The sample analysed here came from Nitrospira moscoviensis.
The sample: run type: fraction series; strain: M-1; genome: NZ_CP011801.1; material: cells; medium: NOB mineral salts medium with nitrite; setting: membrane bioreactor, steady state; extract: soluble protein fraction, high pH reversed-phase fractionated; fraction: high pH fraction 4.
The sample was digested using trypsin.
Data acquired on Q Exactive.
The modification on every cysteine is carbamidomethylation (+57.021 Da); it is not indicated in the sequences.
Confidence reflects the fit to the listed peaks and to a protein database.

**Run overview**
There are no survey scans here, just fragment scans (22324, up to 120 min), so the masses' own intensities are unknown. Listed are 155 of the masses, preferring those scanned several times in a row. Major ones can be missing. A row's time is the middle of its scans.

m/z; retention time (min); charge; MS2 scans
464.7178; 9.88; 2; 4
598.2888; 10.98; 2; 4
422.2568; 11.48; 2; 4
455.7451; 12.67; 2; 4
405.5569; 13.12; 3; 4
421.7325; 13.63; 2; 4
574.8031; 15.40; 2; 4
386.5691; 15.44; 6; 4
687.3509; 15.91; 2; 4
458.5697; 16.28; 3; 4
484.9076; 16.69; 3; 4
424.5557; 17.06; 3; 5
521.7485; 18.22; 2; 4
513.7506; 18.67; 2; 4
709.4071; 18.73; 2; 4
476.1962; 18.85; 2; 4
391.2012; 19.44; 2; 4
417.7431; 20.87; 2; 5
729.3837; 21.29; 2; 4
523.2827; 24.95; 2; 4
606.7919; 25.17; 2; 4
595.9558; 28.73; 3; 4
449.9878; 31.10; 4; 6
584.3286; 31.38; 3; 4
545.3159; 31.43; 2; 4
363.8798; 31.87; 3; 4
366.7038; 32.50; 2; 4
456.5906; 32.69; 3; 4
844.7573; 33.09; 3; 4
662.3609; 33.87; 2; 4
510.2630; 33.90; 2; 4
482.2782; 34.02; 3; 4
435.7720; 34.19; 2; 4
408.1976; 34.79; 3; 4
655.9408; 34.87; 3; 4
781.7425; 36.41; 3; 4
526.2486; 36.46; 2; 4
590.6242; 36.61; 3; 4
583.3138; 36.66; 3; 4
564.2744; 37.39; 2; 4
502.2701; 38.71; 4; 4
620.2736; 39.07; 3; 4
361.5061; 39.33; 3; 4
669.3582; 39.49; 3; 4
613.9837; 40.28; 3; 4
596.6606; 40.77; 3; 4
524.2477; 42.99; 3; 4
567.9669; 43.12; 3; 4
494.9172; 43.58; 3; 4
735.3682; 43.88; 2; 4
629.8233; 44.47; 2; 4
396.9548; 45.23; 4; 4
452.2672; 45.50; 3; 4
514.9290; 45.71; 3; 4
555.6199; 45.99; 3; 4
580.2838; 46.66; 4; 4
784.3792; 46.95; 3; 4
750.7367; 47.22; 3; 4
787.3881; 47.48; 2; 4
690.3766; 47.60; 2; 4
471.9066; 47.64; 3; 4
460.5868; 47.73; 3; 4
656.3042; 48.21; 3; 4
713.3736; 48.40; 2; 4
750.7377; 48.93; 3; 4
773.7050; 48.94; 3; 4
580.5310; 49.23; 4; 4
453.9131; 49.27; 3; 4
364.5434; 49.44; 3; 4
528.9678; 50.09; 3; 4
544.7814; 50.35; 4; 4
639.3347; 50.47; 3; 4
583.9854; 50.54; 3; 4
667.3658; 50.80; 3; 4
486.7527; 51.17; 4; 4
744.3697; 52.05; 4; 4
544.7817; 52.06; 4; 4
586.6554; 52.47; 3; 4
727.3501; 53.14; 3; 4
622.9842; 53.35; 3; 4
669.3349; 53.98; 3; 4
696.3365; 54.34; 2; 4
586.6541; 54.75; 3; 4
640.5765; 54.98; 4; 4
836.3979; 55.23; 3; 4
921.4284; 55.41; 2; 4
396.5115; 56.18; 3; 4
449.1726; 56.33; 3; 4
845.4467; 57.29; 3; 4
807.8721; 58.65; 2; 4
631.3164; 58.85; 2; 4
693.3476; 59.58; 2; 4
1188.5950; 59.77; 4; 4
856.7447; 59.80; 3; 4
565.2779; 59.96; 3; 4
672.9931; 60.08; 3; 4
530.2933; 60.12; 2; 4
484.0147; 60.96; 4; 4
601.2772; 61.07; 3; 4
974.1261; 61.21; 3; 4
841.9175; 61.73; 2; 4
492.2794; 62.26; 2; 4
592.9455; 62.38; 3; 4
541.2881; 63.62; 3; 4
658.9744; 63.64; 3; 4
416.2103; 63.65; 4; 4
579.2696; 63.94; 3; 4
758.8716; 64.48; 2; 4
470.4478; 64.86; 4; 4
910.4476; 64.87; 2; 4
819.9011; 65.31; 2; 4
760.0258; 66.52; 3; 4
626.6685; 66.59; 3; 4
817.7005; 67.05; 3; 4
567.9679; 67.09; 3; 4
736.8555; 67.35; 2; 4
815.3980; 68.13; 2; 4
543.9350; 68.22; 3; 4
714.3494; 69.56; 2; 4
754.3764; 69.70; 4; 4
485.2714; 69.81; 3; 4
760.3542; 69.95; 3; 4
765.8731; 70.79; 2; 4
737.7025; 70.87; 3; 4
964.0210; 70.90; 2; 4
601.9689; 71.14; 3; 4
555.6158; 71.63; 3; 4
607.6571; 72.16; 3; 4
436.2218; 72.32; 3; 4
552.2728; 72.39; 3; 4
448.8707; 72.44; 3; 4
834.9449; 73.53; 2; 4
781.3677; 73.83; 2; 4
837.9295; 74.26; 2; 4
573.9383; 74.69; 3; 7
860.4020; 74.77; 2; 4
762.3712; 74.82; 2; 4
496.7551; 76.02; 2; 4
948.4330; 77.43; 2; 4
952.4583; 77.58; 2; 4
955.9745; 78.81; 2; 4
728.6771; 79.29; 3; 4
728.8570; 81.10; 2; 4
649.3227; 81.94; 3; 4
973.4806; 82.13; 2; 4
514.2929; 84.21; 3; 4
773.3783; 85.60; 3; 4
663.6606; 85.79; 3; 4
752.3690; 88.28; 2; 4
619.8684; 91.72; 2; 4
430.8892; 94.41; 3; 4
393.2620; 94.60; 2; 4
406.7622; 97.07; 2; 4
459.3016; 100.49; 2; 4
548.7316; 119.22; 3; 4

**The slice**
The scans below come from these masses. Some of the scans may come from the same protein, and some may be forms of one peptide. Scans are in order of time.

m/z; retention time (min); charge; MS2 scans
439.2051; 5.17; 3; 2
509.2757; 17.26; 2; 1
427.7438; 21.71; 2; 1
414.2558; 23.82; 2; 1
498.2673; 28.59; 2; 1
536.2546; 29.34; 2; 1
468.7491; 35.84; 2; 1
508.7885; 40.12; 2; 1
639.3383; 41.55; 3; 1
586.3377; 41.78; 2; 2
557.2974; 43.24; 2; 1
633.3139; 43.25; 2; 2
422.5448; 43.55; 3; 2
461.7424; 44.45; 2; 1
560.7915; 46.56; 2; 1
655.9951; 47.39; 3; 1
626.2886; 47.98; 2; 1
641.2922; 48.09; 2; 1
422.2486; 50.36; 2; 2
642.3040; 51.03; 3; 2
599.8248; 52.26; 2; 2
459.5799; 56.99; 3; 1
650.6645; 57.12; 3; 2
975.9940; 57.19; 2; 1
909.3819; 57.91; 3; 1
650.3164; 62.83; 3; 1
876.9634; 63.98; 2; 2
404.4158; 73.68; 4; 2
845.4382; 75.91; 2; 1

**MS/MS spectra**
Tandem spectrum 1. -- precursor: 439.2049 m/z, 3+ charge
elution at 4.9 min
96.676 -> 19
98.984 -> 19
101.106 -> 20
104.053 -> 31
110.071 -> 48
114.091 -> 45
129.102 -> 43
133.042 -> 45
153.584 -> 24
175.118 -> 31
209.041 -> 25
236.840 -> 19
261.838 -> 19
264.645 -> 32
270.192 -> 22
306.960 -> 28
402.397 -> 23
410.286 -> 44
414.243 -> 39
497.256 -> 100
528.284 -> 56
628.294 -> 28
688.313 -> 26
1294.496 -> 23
Putative IDs:
* RISGNCMGHQR | 99%
What each peak is:
* 104.053 = immonium M
* 110.071 = immonium H
* 133.042 = immonium C(cam)
* 175.118 = y1
* 264.645 = b5++
* 270.192 = b2
* 414.243 = b4
* 497.256 = y4
* 528.284 = b5
* 628.294 = y5
* 688.313 = b6

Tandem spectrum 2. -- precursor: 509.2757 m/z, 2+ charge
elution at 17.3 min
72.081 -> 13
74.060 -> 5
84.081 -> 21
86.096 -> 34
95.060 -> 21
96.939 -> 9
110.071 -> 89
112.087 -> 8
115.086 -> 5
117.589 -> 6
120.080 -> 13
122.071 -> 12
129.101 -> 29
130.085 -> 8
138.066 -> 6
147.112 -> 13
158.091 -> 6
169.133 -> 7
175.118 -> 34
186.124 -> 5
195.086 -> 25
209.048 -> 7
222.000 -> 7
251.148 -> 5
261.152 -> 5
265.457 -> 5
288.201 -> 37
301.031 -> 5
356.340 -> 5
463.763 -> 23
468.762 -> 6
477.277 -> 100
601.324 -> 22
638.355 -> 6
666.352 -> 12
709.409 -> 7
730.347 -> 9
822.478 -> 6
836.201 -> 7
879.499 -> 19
Putative IDs:
* M[Oxidation]LRPSELR | 90%
What each peak is:
* 86.096 = immonium L/I
* 112.087 = immonium R-NH3
* 158.091 = y1-NH3
* 175.118 = y1
* 288.201 = y2
* 477.277 = p-CH4SO++
* 601.324 = b5
* 730.347 = b6

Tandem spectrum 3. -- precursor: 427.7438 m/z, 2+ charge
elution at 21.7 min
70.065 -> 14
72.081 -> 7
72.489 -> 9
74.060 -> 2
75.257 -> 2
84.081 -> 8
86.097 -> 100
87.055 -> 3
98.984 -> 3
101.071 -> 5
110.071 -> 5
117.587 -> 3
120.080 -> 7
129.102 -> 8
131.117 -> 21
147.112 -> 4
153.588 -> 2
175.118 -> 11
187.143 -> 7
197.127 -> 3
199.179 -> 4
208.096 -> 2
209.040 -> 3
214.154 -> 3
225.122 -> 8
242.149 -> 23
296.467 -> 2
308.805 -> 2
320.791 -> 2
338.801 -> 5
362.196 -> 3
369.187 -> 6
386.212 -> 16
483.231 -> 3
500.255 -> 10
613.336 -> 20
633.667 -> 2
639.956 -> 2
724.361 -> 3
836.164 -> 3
Putative IDs:
* LQINPGGR | 99%
What each peak is:
* 70.065 = immonium P
* 86.097 = immonium L/I
* 87.055 = immonium N
* 101.071 = immonium Q
* 175.118 = y1
* 214.154 = a2
* 225.122 = b2-NH3
* 242.149 = b2
* 369.187 = y4-NH3
* 386.212 = y4
* 483.231 = y5-NH3
* 500.255 = y5
* 613.336 = y6

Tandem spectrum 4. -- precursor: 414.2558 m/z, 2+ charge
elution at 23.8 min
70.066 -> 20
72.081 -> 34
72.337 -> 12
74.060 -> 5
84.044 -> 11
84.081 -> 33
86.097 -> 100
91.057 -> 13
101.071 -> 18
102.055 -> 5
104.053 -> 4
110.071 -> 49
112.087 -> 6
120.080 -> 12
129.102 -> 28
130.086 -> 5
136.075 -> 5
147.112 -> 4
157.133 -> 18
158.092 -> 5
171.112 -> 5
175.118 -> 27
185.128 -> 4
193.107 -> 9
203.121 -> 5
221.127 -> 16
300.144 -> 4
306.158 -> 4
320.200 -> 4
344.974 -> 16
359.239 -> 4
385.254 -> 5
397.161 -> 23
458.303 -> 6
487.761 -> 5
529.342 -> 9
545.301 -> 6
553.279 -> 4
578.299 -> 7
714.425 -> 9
Putative IDs:
* IGQAVALR | 99%
What each peak is:
* 72.081 = immonium V
* 84.044 = immonium Q-NH3
* 86.097 = immonium L/I
* 101.071 = immonium Q
* 112.087 = immonium R-NH3
* 158.092 = y1-NH3
* 171.112 = b2
* 175.118 = y1
* 359.239 = y3
* 458.303 = y4
* 529.342 = y5
* 714.425 = y7

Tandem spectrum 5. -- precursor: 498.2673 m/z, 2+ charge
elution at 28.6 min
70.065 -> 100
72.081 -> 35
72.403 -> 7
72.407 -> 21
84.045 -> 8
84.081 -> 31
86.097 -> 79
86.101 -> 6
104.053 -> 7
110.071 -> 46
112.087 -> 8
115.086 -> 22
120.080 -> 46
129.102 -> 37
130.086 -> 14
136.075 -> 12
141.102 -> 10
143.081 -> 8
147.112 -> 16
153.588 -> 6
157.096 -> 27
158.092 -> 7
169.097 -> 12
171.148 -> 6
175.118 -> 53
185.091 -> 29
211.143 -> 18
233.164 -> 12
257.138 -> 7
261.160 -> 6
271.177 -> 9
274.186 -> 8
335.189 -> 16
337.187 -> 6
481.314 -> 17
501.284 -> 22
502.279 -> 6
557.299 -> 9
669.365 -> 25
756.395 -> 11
Putative IDs:
* AAPSPAPAWK | 99%
What each peak is:
* 70.065 = immonium P
* 84.081 = immonium K-NH3
* 115.086 = a2
* 129.102 = y1-H2O
* 130.086 = y1-NH3
* 143.081 = b2
* 147.112 = y1
* 335.189 = y6++
* 337.187 = int(PAPA)
* 501.284 = y4
* 669.365 = y6
* 756.395 = y7

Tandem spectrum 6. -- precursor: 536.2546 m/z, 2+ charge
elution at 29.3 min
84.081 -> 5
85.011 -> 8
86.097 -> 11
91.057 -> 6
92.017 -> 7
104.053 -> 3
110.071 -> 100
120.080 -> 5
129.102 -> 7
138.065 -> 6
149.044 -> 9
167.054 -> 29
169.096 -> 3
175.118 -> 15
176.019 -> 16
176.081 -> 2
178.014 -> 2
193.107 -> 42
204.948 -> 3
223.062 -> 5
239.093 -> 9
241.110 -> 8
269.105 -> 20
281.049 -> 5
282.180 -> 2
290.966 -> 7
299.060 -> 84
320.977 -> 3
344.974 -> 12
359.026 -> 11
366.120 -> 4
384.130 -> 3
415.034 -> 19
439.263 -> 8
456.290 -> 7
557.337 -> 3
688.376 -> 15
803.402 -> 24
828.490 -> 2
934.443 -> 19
Putative IDs:
* HMDMTPALR | 99%
What each peak is:
* 86.097 = immonium L/I
* 104.053 = immonium M
* 110.071 = immonium H
* 169.096 = int(PA)
* 175.118 = y1
* 241.110 = a2
* 269.105 = b2
* 282.180 = int(PAL)
* 366.120 = b3-H2O
* 384.130 = b3
* 439.263 = y4-NH3
* 456.290 = y4
* 557.337 = y5
* 688.376 = y6
* 803.402 = y7
* 934.443 = y8

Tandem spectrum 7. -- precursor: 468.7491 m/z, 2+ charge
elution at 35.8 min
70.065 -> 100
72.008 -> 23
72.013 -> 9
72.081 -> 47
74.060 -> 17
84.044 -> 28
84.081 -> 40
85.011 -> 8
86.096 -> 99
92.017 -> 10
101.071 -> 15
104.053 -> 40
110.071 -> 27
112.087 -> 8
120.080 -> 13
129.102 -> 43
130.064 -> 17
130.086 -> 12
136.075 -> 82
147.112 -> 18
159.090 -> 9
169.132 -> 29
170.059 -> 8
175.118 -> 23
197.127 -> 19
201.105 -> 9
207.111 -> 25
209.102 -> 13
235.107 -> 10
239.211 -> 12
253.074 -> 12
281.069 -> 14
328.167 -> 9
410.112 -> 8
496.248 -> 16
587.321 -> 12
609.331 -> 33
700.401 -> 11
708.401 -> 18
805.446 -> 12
Putative IDs:
* MPVIYASR | 99%
What each peak is:
* 70.065 = immonium P
* 72.081 = immonium V
* 86.096 = immonium L/I
* 104.053 = immonium M
* 112.087 = immonium R-NH3
* 136.075 = immonium Y
* 169.132 = int(PV-CO)
* 175.118 = y1
* 197.127 = int(PV)
* 201.105 = a2
* 207.111 = int(YA-CO)
* 235.107 = int(YA)
* 328.167 = b3
* 496.248 = y4
* 609.331 = y5
* 708.401 = y6
* 805.446 = y7

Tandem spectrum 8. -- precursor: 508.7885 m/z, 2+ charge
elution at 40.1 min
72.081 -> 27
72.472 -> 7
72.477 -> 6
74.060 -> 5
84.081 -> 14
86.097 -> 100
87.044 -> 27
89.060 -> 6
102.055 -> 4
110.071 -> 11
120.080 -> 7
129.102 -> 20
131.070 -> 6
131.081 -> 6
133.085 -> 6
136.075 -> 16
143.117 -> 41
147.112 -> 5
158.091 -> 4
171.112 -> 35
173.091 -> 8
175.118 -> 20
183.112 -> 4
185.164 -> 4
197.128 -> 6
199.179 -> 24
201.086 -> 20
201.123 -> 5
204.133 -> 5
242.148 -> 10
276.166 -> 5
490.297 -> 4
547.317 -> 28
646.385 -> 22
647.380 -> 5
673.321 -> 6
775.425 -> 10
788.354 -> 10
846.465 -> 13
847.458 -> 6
Putative IDs:
* GLAEVGLTTR | 99%
What each peak is:
* 72.081 = immonium V
* 74.060 = immonium T
* 86.097 = immonium L/I
* 102.055 = immonium E
* 143.117 = a2
* 158.091 = y1-NH3
* 171.112 = b2
* 173.091 = int(AE-CO)
* 175.118 = y1
* 201.086 = int(AE)
* 242.148 = b3
* 276.166 = y2
* 490.297 = y4
* 547.317 = y5
* 646.385 = y6
* 775.425 = y7
* 846.465 = y8

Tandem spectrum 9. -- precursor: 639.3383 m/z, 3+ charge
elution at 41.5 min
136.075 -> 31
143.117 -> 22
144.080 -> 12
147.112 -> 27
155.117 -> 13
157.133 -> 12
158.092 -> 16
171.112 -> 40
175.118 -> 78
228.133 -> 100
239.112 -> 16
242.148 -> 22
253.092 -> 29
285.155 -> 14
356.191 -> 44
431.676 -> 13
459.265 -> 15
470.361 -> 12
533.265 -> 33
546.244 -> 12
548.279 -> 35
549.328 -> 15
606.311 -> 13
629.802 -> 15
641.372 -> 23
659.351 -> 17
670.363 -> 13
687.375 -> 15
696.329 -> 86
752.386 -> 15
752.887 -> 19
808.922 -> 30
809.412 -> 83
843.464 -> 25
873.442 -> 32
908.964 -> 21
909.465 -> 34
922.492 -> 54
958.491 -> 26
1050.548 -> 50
Putative IDs:
* VAELADRYATGVGHVTTR | 90%
What each peak is:
* 136.075 = immonium Y
* 143.117 = a2
* 158.092 = y1-NH3
* 171.112 = b2
* 175.118 = y1
* 606.311 = y17+++
* 659.351 = y12++
* 670.363 = y6
* 752.386 = y14++
* 752.887 = y14++ isotope
* 808.922 = y15++
* 809.412 = y8-NH3
* 873.442 = y16++
* 908.964 = y17++
* 909.465 = y17++ isotope
* 958.491 = p++

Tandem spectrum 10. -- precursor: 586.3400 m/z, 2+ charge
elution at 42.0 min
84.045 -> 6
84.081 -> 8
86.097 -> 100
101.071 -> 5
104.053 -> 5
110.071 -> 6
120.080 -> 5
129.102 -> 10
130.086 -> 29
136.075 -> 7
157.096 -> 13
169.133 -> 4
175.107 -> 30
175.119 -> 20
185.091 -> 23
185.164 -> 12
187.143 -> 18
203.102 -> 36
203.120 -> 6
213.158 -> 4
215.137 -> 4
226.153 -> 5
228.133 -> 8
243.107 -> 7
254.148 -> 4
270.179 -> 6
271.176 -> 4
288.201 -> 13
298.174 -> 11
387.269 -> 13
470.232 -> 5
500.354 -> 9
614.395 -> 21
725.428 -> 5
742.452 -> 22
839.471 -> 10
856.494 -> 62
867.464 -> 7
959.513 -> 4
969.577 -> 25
Putative IDs:
* TTINQNLVIR | 99%
What each peak is:
* 84.045 = immonium Q-NH3
* 86.097 = immonium L/I
* 101.071 = immonium Q
* 175.107 = a2
* 175.119 = y1
* 185.091 = b2-H2O
* 185.164 = int(LV-CO)
* 187.143 = int(TI-CO)
* 203.102 = b2
* 213.158 = int(LV)
* 215.137 = int(TI)
* 228.133 = int(IN)
* 243.107 = int(NQ)
* 271.176 = y2-NH3
* 288.201 = y2
* 298.174 = b3-H2O
* 387.269 = y3
* 470.232 = int(INQN)
* 500.354 = y4
* 614.395 = y5
* 725.428 = y6-NH3
* 742.452 = y6
* 839.471 = y7-NH3
* 856.494 = y7
* 969.577 = y8

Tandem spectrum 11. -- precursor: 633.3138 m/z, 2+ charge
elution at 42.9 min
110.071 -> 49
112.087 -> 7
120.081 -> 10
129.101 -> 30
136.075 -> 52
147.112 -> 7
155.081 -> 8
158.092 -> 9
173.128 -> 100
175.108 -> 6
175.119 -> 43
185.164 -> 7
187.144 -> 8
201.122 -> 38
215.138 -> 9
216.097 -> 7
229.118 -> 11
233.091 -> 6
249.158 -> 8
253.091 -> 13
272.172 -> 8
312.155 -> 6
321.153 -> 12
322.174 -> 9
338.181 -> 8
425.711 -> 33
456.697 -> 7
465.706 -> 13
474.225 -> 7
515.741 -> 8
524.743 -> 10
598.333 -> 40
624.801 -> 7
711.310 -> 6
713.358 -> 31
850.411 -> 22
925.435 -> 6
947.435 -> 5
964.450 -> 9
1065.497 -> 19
Putative IDs:
* SLTNHDFLYR | 99%
What each peak is:
* 110.071 = immonium H
* 112.087 = immonium R-NH3
* 120.081 = immonium F
* 136.075 = immonium Y
* 158.092 = y1-NH3
* 173.128 = a2
* 175.119 = y1
* 187.144 = int(LT-CO)
* 201.122 = b2
* 215.138 = int(LT)
* 216.097 = int(TN)
* 253.091 = int(HD)
* 321.153 = y2-NH3
* 338.181 = y2
* 425.711 = y6++
* 474.225 = y7-NH3++
* 524.743 = y8-NH3++
* 598.333 = y4
* 624.801 = p-NH3++
* 713.358 = y5
* 850.411 = y6
* 947.435 = y7-NH3
* 964.450 = y7
* 1065.497 = y8

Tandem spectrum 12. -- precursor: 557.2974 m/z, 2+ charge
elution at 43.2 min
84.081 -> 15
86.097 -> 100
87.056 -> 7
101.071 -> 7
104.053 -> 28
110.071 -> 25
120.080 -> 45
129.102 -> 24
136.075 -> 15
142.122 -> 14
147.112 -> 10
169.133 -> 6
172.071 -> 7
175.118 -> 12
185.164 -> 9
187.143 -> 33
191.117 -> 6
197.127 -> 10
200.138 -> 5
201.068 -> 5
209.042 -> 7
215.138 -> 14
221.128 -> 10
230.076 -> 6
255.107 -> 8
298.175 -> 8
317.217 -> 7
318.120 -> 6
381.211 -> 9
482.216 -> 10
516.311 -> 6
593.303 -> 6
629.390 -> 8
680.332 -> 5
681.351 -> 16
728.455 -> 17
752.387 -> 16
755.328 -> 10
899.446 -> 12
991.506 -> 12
Putative IDs:
* ITFAATQYAK | 99%
What each peak is:
* 84.081 = immonium K-NH3
* 86.097 = immonium L/I
* 101.071 = immonium Q
* 120.080 = immonium F
* 129.102 = y1-H2O
* 136.075 = immonium Y
* 147.112 = y1
* 187.143 = a2
* 197.127 = b2-H2O
* 200.138 = y2-H2O
* 215.138 = b2
* 381.211 = y3
* 681.351 = y6
* 752.387 = y7
* 899.446 = y8

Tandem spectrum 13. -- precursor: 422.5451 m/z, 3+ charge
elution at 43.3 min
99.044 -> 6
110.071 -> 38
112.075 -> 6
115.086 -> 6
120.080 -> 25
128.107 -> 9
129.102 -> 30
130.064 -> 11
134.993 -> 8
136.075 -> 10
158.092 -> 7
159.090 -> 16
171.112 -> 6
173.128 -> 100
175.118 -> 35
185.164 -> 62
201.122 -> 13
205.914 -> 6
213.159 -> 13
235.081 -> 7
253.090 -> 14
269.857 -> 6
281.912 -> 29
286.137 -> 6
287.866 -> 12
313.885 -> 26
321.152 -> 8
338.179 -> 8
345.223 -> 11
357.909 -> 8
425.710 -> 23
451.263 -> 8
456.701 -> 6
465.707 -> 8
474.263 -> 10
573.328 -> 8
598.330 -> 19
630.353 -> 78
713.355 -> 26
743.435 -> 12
The same neutral mass as scan 11, at another charge and at about the same time. The peaks in common include that scan's b2, y1, y2, y4, y5 and y6++.
Putative IDs:
* SLTNHDFLYR | 99%
What each peak is:
* 110.071 = immonium H
* 120.080 = immonium F
* 136.075 = immonium Y
* 158.092 = y1-NH3
* 173.128 = a2
* 175.118 = y1
* 201.122 = b2
* 253.090 = int(HD)
* 321.152 = y2-NH3
* 338.179 = y2
* 425.710 = y6++
* 451.263 = y3
* 598.330 = y4
* 713.355 = y5
Likely also present: VLGVELGR, 2+, precursor 421.76. Ions: b2 213.159, y3 345.223, y4 474.263, y5 573.328, y6 630.353, y7 743.435

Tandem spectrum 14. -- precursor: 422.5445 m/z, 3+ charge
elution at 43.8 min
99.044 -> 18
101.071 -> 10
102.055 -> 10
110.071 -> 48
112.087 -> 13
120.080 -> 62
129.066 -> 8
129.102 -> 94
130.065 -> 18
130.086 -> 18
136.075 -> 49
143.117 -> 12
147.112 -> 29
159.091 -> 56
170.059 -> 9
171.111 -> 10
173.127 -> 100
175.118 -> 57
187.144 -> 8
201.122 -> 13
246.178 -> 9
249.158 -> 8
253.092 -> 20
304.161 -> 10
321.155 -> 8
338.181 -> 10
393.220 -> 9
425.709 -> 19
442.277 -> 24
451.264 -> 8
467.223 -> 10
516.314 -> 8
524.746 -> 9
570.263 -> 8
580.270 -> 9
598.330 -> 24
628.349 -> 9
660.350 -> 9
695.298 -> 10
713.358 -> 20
The same neutral mass as scan 11, in a different charge state. The peaks in common include scan 11's b2, y1, y2, y4, y5 and y6++.
Putative IDs:
* SLTNHDFLYR | 99%
What each peak is:
* 110.071 = immonium H
* 112.087 = immonium R-NH3
* 120.080 = immonium F
* 136.075 = immonium Y
* 173.127 = a2
* 175.118 = y1
* 201.122 = b2
* 253.092 = int(HD)
* 321.155 = y2-NH3
* 338.181 = y2
* 425.709 = y6++
* 451.264 = y3
* 524.746 = y8-NH3++
* 598.330 = y4
* 713.358 = y5

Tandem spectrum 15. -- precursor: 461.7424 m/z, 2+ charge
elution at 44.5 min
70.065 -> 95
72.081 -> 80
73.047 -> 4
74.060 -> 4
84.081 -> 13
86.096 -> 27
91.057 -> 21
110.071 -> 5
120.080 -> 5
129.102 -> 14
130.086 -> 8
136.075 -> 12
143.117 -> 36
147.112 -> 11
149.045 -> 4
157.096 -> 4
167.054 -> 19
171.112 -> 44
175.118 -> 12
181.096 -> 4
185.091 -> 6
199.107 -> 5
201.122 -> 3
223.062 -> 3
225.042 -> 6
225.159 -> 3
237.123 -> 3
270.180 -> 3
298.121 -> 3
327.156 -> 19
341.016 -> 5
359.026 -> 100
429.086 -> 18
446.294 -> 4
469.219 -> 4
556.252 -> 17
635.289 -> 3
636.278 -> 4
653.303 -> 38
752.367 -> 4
Putative IDs:
* GIVPSMYR | 99%
What each peak is:
* 70.065 = immonium P
* 72.081 = immonium V
* 86.096 = immonium L/I
* 136.075 = immonium Y
* 143.117 = a2
* 157.096 = int(PS-CO)
* 171.112 = b2
* 175.118 = y1
* 185.091 = int(PS)
* 270.180 = b3
* 327.156 = y5++
* 469.219 = y3
* 556.252 = y4
* 635.289 = y5-H2O
* 636.278 = y5-NH3
* 653.303 = y5
* 752.367 = y6

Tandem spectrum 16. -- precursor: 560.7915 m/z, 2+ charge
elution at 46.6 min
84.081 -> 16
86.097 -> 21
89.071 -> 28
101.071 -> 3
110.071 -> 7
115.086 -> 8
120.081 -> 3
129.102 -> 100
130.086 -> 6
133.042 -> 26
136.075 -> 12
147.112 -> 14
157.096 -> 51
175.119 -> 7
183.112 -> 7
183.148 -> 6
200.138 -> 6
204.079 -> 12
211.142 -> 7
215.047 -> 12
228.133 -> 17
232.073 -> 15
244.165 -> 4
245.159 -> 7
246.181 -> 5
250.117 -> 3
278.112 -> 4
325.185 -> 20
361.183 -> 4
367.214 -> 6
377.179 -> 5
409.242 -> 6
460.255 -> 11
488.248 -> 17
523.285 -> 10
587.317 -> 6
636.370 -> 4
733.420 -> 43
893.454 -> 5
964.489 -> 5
Putative IDs:
* GVACPLNYVK | 99%
What each peak is:
* 84.081 = immonium K-NH3
* 86.097 = immonium L/I
* 129.102 = a2
* 130.086 = y1-NH3
* 133.042 = immonium C(cam)
* 136.075 = immonium Y
* 147.112 = y1
* 157.096 = b2
* 183.148 = int(PL-CO)
* 200.138 = a3
* 204.079 = int(AC-CO)
* 211.142 = int(PL)
* 228.133 = b3
* 232.073 = int(AC)
* 246.181 = y2
* 250.117 = int(NY-CO)
* 278.112 = int(NY)
* 325.185 = int(PLN)
* 367.214 = y6++
* 377.179 = int(NYV)
* 409.242 = y3
* 488.248 = int(PLNY)
* 523.285 = y4
* 587.317 = int(PLNYV)
* 636.370 = y5
* 733.420 = y6
* 893.454 = y7
* 964.489 = y8

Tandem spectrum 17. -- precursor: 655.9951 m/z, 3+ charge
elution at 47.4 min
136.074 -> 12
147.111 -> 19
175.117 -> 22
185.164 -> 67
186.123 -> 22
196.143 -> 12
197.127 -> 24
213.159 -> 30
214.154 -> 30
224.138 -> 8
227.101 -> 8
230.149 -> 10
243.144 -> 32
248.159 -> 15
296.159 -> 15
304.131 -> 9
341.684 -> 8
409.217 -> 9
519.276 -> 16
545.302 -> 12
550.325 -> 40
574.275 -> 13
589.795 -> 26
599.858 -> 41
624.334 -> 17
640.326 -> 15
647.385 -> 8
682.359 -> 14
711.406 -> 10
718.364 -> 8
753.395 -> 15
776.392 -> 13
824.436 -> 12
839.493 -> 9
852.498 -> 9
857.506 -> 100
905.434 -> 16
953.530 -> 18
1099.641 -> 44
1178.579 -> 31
Putative IDs:
* QIAAM[Oxidation]GVTPEQAAHEIQR | 90%
What each peak is:
* 175.117 = y1
* 214.154 = a2
* 224.138 = b2-H2O
* 296.159 = b3-NH3
* 304.131 = int(M[Oxidation]GV)
* 341.684 = y5++
* 545.302 = y4
* 589.795 = y10++
* 640.326 = y11++
* 682.359 = y5
* 718.364 = y13++
* 753.395 = y6
* 824.436 = y7
* 1178.579 = y10

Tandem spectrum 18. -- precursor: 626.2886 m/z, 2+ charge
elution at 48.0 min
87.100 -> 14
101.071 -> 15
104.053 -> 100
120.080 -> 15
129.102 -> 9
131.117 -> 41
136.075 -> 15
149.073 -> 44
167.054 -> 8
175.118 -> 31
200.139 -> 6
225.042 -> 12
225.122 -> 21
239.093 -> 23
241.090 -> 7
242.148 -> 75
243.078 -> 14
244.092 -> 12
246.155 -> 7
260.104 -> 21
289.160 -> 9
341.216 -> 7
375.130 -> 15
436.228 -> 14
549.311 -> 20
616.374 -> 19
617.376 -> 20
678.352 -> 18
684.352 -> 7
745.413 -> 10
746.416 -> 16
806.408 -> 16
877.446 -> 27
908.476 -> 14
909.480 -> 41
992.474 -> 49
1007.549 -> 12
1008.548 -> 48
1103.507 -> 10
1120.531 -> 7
Putative IDs:
* MQDAQELFNR | 99%
What each peak is:
* 101.071 = immonium Q
* 104.053 = immonium M
* 120.080 = immonium F
* 175.118 = y1
* 243.078 = b2-NH3
* 244.092 = int(QD)
* 260.104 = b2
* 289.160 = y2
* 375.130 = b3
* 436.228 = y3
* 549.311 = y4
* 678.352 = y5
* 806.408 = y6
* 877.446 = y7
* 992.474 = y8
* 1103.507 = y9-NH3
* 1120.531 = y9
Likely also present: IQVYEGTVIAR, 2+, precursor 624.85. Ions: b2 242.148, y2 246.155, b3 341.216, y6 616.374, y7 745.413, y8 908.476, y9 1007.549

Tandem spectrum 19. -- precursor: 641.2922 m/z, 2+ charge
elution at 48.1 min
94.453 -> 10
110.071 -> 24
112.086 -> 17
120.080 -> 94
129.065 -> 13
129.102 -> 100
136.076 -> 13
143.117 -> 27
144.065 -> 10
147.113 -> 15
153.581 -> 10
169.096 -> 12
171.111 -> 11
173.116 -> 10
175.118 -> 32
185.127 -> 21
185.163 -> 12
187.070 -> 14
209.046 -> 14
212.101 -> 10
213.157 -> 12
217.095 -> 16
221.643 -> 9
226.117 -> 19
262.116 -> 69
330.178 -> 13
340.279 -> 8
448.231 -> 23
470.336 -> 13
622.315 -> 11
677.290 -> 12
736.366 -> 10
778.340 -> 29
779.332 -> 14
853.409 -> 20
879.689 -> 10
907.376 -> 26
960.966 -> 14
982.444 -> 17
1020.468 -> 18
Putative IDs:
* FNIETNDCLR | 99%
What each peak is:
* 112.086 = immonium R-NH3
* 120.080 = immonium F
* 175.118 = y1
* 262.116 = b2
* 448.231 = y3
* 677.290 = y5
* 778.340 = y6
* 907.376 = y7
* 1020.468 = y8

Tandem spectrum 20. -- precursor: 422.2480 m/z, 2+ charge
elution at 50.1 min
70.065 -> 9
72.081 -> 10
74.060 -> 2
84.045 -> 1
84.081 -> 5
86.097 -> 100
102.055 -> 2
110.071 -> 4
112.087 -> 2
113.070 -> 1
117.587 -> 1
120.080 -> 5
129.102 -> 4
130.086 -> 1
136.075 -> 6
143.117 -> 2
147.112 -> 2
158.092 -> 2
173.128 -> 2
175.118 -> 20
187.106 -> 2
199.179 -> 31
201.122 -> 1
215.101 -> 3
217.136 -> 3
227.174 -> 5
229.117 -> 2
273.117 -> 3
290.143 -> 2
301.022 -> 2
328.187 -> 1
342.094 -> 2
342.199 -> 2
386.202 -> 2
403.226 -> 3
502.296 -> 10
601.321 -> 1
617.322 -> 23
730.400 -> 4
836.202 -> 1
Putative IDs:
* LLDVLDR | 99%
What each peak is:
* 72.081 = immonium V
* 86.097 = immonium L/I
* 112.087 = immonium R-NH3
* 158.092 = y1-NH3
* 175.118 = y1
* 187.106 = int(DV-CO)
* 199.179 = a2
* 201.122 = int(LD-CO)
* 215.101 = int(DV)
* 227.174 = b2
* 229.117 = int(LD)
* 273.117 = y2-NH3
* 290.143 = y2
* 328.187 = int(LDV)
* 342.199 = b3
* 386.202 = y3-NH3
* 403.226 = y3
* 502.296 = y4
* 617.322 = y5
* 730.400 = y6

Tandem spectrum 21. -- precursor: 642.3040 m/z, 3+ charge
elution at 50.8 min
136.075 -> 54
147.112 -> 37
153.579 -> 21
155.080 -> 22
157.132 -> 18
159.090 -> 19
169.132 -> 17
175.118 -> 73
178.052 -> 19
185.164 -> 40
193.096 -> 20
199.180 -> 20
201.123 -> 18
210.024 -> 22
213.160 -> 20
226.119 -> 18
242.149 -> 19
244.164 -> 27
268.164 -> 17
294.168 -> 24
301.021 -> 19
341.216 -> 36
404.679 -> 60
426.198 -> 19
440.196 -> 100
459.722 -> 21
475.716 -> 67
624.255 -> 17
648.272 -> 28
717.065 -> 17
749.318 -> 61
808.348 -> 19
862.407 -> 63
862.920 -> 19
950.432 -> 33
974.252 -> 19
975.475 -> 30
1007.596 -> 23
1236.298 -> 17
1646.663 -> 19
Putative IDs:
* HRPQCEAAILTGDWDR | 99%
What each peak is:
* 159.090 = immonium W
* 175.118 = y1
* 226.119 = int(PQ)
* 294.168 = b2
* 404.679 = b6++
* 440.196 = b7++
* 475.716 = b8++
* 648.272 = y5
* 749.318 = y6
* 808.348 = b6
* 862.407 = y7
* 950.432 = b8
* 975.475 = y8

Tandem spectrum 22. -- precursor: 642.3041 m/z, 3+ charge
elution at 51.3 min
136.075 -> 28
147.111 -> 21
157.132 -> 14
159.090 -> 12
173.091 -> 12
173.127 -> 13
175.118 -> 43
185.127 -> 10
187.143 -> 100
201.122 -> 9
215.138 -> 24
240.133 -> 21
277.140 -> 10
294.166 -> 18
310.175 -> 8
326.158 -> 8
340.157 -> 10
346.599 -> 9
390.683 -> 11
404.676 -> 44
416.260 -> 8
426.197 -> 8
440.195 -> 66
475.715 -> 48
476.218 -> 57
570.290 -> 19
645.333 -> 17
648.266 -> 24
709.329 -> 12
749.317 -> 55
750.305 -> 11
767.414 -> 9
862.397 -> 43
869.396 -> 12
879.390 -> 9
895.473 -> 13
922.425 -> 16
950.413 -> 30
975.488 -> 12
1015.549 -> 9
The same precursor as scan 21 and at about the same time. Recurring here: scan 21's b7++, b8, b8++, y1, y5, y6, y7 and y8.
Putative IDs:
* HRPQCEAAILTGDWDR | 99%
What each peak is:
* 157.132 = int(AI-CO)
* 159.090 = immonium W
* 175.118 = y1
* 185.127 = int(AI)
* 187.143 = int(LT-CO)
* 215.138 = int(LT)
* 277.140 = b2-NH3
* 294.166 = b2
* 340.157 = b5++
* 404.676 = b6++
* 440.195 = b7++
* 475.715 = b8++
* 476.218 = y3
* 648.266 = y5
* 749.317 = y6
* 862.397 = y7
* 879.390 = b7
* 922.425 = a8
* 950.413 = b8
* 975.488 = y8

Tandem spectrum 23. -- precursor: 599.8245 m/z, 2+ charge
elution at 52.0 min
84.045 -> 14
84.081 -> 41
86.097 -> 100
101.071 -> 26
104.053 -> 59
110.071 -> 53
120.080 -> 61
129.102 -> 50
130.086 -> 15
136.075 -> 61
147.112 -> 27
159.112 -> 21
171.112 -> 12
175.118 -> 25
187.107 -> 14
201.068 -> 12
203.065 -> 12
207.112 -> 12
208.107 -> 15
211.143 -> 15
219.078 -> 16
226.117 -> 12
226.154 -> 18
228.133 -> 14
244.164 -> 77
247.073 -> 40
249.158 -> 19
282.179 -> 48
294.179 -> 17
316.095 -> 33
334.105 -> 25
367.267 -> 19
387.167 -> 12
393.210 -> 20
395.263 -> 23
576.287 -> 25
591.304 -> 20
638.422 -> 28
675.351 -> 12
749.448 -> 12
Putative IDs:
* MDSVQPLAIPK | 99%
What each peak is:
* 84.045 = immonium Q-NH3
* 84.081 = immonium K-NH3
* 86.097 = immonium L/I
* 101.071 = immonium Q
* 104.053 = immonium M
* 129.102 = y1-H2O
* 130.086 = y1-NH3
* 147.112 = y1
* 219.078 = a2
* 226.154 = y2-H2O
* 244.164 = y2
* 247.073 = b2
* 282.179 = int(PLA)
* 316.095 = b3-H2O
* 334.105 = b3
* 395.263 = int(PLAI)
* 638.422 = y6
* 749.448 = y7-NH3

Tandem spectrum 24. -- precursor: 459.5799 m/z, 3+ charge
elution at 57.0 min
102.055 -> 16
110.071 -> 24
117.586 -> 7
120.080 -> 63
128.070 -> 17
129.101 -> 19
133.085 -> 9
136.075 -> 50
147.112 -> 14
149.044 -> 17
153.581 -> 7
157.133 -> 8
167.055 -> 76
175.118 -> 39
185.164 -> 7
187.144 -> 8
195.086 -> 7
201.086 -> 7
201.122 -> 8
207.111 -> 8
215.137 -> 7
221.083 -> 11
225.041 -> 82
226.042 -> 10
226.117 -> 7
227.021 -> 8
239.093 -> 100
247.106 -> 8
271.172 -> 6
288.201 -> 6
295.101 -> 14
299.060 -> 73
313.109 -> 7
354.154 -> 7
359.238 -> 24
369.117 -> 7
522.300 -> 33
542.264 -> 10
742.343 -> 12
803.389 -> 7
Putative IDs:
* AYHGIAELYAIR | 99%
What each peak is:
* 102.055 = immonium E
* 110.071 = immonium H
* 136.075 = immonium Y
* 175.118 = y1
* 207.111 = a2
* 271.172 = y2-NH3
* 288.201 = y2
* 354.154 = b3-H2O
* 359.238 = y3
* 522.300 = y4
* 542.264 = b5
* 742.343 = b7

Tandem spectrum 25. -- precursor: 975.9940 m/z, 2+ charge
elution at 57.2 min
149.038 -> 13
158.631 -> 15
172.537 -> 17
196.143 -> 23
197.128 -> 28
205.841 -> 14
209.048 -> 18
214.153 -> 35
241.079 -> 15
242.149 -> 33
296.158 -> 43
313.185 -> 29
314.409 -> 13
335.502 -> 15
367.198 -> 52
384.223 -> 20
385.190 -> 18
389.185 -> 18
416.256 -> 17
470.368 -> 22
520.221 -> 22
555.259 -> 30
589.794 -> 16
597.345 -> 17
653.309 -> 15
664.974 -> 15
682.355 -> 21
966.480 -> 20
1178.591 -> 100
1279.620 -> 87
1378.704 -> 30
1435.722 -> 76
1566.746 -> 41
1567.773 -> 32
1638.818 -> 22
Putative IDs:
* QIAAMGVTPEQAAHEIQR picked at isotope +1 | 99%
What each peak is:
* 214.153 = a2
* 242.149 = b2
* 296.158 = b3-NH3
* 313.185 = b3
* 367.198 = b4-NH3
* 384.223 = b4
* 389.185 = int(MGVT)
* 416.256 = y3
* 555.259 = b6-NH3
* 589.794 = y10++
* 682.355 = y5
* 966.480 = p-H2O++
* 1178.591 = y10
* 1279.620 = y11
* 1378.704 = y12
* 1435.722 = y13
* 1566.746 = y14

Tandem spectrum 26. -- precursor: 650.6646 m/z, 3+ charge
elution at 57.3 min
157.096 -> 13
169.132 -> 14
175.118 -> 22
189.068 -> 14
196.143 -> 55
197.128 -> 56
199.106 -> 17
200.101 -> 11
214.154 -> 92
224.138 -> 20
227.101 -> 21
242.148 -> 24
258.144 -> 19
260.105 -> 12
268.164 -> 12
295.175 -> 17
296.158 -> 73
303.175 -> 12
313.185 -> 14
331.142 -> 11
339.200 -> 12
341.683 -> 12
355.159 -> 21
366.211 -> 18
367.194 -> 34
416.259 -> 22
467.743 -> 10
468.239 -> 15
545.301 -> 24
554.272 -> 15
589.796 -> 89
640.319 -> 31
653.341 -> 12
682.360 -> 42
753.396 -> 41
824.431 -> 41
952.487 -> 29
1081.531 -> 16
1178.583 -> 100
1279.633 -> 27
Relative to scan 17, the neutral mass is about 15.99 Da lighter. The peaks in common include that scan's y4, y5, y5++, y6, y7, y10, y10++ and y11++.
Putative IDs:
* QIAAMGVTPEQAAHEIQR | 99%
What each peak is:
* 157.096 = int(GV)
* 175.118 = y1
* 189.068 = int(MG)
* 199.106 = int(TP)
* 200.101 = int(QA)
* 214.154 = a2
* 224.138 = b2-H2O
* 227.101 = int(PE)
* 242.148 = b2
* 258.144 = int(GVT)
* 260.105 = int(AMG)
* 295.175 = b3-H2O
* 296.158 = b3-NH3
* 303.175 = y2
* 313.185 = b3
* 331.142 = int(AAMG)
* 341.683 = y5++
* 355.159 = int(PEQ)
* 366.211 = b4-H2O
* 367.194 = b4-NH3
* 416.259 = y3
* 467.743 = y8-H2O++
* 468.239 = y8-NH3++
* 545.301 = y4
* 554.272 = b6-H2O
* 589.796 = y10++
* 640.319 = y11++
* 653.341 = b7-H2O
* 682.360 = y5
* 753.396 = y6
* 824.431 = y7
* 952.487 = y8
* 1081.531 = y9
* 1178.583 = y10
* 1279.633 = y11

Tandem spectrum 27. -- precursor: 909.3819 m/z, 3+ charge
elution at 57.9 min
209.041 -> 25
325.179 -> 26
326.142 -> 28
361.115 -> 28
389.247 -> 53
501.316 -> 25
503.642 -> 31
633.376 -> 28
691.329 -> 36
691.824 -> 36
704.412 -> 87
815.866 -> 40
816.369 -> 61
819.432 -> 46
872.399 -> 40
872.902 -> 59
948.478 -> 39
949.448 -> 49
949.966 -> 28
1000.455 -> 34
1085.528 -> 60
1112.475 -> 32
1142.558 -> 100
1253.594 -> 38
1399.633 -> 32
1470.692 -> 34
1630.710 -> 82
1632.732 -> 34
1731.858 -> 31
Putative IDs:
* AGTNCCTM[Oxidation]AICAEQGHEDAMLTIR | 90%
What each peak is:
* 326.142 = b4-H2O
* 361.115 = int(CAE)
* 389.247 = y3
* 633.376 = y5
* 691.329 = y12-H2O++
* 691.824 = y12-NH3++
* 704.412 = y6
* 815.866 = y14++
* 816.369 = y14++ isotope
* 819.432 = y7
* 872.399 = y15++
* 872.902 = y15++ isotope
* 948.478 = y8
* 1085.528 = y9
* 1142.558 = y10
* 1253.594 = y11-NH3
* 1470.692 = y13
* 1630.710 = y14

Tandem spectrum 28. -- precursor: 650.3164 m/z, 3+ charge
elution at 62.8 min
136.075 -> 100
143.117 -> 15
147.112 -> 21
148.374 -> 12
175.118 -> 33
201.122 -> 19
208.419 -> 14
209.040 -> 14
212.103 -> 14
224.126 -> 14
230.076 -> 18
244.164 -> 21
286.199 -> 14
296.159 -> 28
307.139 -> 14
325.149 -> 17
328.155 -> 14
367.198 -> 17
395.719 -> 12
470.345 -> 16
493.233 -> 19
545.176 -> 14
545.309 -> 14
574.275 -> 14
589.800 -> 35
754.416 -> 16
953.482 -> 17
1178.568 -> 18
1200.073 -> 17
Compared with scan 17, this peptide measures about 17.04 Da lighter. The peaks in common include scan 17's y1, y4, y10 and y10++.
Putative IDs:
* [Gln->pyro-Glu]-QIAAM[Oxidation]GVTPEQAAHEIQR | 90%
What each peak is:
* 175.118 = y1
* 296.159 = b3
* 367.198 = b4
* 545.309 = y4
* 589.800 = y10++
* 1178.568 = y10

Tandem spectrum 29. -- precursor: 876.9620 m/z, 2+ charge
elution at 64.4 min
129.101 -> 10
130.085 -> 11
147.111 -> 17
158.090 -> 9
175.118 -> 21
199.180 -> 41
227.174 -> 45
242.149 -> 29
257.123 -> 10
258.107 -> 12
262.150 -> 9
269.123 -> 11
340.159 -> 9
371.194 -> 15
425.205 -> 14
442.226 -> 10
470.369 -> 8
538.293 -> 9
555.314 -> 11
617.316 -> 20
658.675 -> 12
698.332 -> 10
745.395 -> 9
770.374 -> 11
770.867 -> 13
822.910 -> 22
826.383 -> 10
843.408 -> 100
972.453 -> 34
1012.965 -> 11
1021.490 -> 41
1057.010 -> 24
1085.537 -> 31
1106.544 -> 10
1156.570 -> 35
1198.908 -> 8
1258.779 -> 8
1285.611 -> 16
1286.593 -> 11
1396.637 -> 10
Putative IDs:
* ILLQEALEPEAAHYR | 99%
What each peak is:
* 158.090 = y1-NH3
* 175.118 = y1
* 199.180 = a2
* 227.174 = b2
* 242.149 = int(LQ)
* 258.107 = int(QE)
* 371.194 = int(LQE)
* 442.226 = int(LQEA)
* 617.316 = y5
* 698.332 = y12-H2O++
* 826.383 = y7-NH3
* 843.408 = y7
* 972.453 = y8
* 1085.537 = y9
* 1156.570 = y10
* 1285.611 = y11
* 1396.637 = y12-NH3

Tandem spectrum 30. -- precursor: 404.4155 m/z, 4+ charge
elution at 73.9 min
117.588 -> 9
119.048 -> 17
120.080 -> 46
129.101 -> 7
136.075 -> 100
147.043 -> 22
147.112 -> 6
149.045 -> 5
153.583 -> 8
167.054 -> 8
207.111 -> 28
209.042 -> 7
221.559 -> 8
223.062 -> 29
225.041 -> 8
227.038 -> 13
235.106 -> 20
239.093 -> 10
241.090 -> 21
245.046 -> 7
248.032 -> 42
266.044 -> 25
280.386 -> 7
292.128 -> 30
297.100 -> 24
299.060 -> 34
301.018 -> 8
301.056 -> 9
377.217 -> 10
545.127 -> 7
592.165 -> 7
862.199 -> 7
Putative IDs: no confident match

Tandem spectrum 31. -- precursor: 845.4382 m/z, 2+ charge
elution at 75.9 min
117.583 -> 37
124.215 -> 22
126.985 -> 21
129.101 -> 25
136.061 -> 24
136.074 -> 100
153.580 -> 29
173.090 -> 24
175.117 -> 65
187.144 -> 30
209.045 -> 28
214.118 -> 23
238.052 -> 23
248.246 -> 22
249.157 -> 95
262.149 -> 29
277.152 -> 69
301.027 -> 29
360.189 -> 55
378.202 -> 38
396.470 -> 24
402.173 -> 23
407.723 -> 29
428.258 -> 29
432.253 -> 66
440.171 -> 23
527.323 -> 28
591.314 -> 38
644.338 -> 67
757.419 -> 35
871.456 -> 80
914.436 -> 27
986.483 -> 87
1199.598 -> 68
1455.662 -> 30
Putative IDs:
* IYTLNVDNLPDAVSR | 99%
What each peak is:
* 136.074 = immonium Y
* 175.117 = y1
* 214.118 = int(NV)
* 249.157 = a2
* 262.149 = y2
* 277.152 = b2
* 360.189 = b3-H2O
* 378.202 = b3
* 432.253 = y4
* 644.338 = y6
* 757.419 = y7
* 871.456 = y8
* 986.483 = y9
* 1199.598 = y11

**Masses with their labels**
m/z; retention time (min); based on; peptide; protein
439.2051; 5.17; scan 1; RISGNCMGHQR; rpsR
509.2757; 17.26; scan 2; M[Oxidation]LRPSELR; Putative helicase (A0A0K2GGT4)
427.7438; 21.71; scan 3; LQINPGGR; Putative helicase (A0A0K2GGT4)
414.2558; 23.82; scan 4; IGQAVALR; tiaE
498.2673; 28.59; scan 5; AAPSPAPAWK; tiaE
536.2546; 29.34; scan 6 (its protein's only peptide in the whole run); HMDMTPALR; Ribosome hibernation promoting factor (A0A0K2GAN6) (rests on one peptide)
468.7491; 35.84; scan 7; MPVIYASR; tiaE
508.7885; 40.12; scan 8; GLAEVGLTTR; Putative Sulfite reductase, contains SirA-like domain (A0A0K2G838)
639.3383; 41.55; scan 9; VAELADRYATGVGHVTTR; Putative Sulfite reductase, contains SirA-like domain (A0A0K2G838)
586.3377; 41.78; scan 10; TTINQNLVIR; Putative Sulfite reductase, contains SirA-like domain (A0A0K2G838)
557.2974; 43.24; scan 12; ITFAATQYAK; Novel STAND NTPase 5 domain-containing protein (A0A0K2G995)
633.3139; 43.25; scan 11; SLTNHDFLYR; Novel STAND NTPase 5 domain-containing protein (A0A0K2G995)
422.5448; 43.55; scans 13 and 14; SLTNHDFLYR; Novel STAND NTPase 5 domain-containing protein (A0A0K2G995)
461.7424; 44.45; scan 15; GIVPSMYR; Putative Sulfite reductase, contains SirA-like domain (A0A0K2G838)
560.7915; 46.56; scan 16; GVACPLNYVK; Putative Sulfite reductase, contains SirA-like domain (A0A0K2G838)
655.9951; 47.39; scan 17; QIAAM[Oxidation]GVTPEQAAHEIQR; Putative helicase (A0A0K2GGT4)
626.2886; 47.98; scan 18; MQDAQELFNR; Uncharacterized protein (A0A0K2GK44)
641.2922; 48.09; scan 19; FNIETNDCLR; Putative helicase (A0A0K2GGT4)
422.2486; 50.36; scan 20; LLDVLDR; Novel STAND NTPase 5 domain-containing protein (A0A0K2G995)
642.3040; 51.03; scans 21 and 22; HRPQCEAAILTGDWDR; Uncharacterized protein (A0A0K2GK44)
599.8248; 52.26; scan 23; MDSVQPLAIPK; Putative Sulfite reductase, contains SirA-like domain (A0A0K2G838)
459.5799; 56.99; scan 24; AYHGIAELYAIR; Uncharacterized protein (A0A0K2GK44)
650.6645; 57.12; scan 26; QIAAMGVTPEQAAHEIQR; Putative helicase (A0A0K2GGT4)
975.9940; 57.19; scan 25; QIAAMGVTPEQAAHEIQR picked at isotope +1; Putative helicase (A0A0K2GGT4)
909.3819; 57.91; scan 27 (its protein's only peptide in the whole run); AGTNCCTM[Oxidation]AICAEQGHEDAMLTIR; forD (rests on one peptide)
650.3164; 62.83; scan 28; [Gln->pyro-Glu]-QIAAM[Oxidation]GVTPEQAAHEIQR; Putative helicase (A0A0K2GGT4)
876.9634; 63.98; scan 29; ILLQEALEPEAAHYR; Putative Sulfite reductase, contains SirA-like domain (A0A0K2G838)
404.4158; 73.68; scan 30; unknown; -
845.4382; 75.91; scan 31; IYTLNVDNLPDAVSR; Novel STAND NTPase 5 domain-containing protein (A0A0K2G995)

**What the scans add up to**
- Scans 2, 3, 17, 19, 25, 26 and 28: 4 peptides of Putative helicase (NITMOv2_3787, A0A0K2GGT4). These scans cover residues 7-16, 217-224, 475-492 and 523-530 of its 593 residues.
- Scans 4, 5 and 7: 3 peptides of 2-oxo-carboxylic acid reductase (Glyoxalate reductase) (2-ketoaldonate reductase) (tiaE, A0A0K2GCF5). These scans cover residues 158-165, 171-178 and 180-189 of its 317 residues.
- Scans 8, 9, 10, 15, 16, 23 and 29: 7 peptides of Putative Sulfite reductase, contains SirA-like domain (NITMOv2_0334, A0A0K2G838). These scans cover residues 1-11, 82-99, 118-127, 384-393, 671-678, 763-772 and 810-824 of its 832 residues.
- Scans 11, 12, 13, 14, 20 and 31: 4 peptides of Novel STAND NTPase 5 domain-containing protein (NITMOv2_0746, A0A0K2G995). These scans cover residues 125-139, 184-193, 490-496 and 657-666 of its 836 residues.
- Scans 18, 21, 22 and 24: 3 peptides of Uncharacterized protein (NITMOv2_4861, A0A0K2GK44). These scans cover residues 10-25, 282-291 and 302-313 of its 351 residues.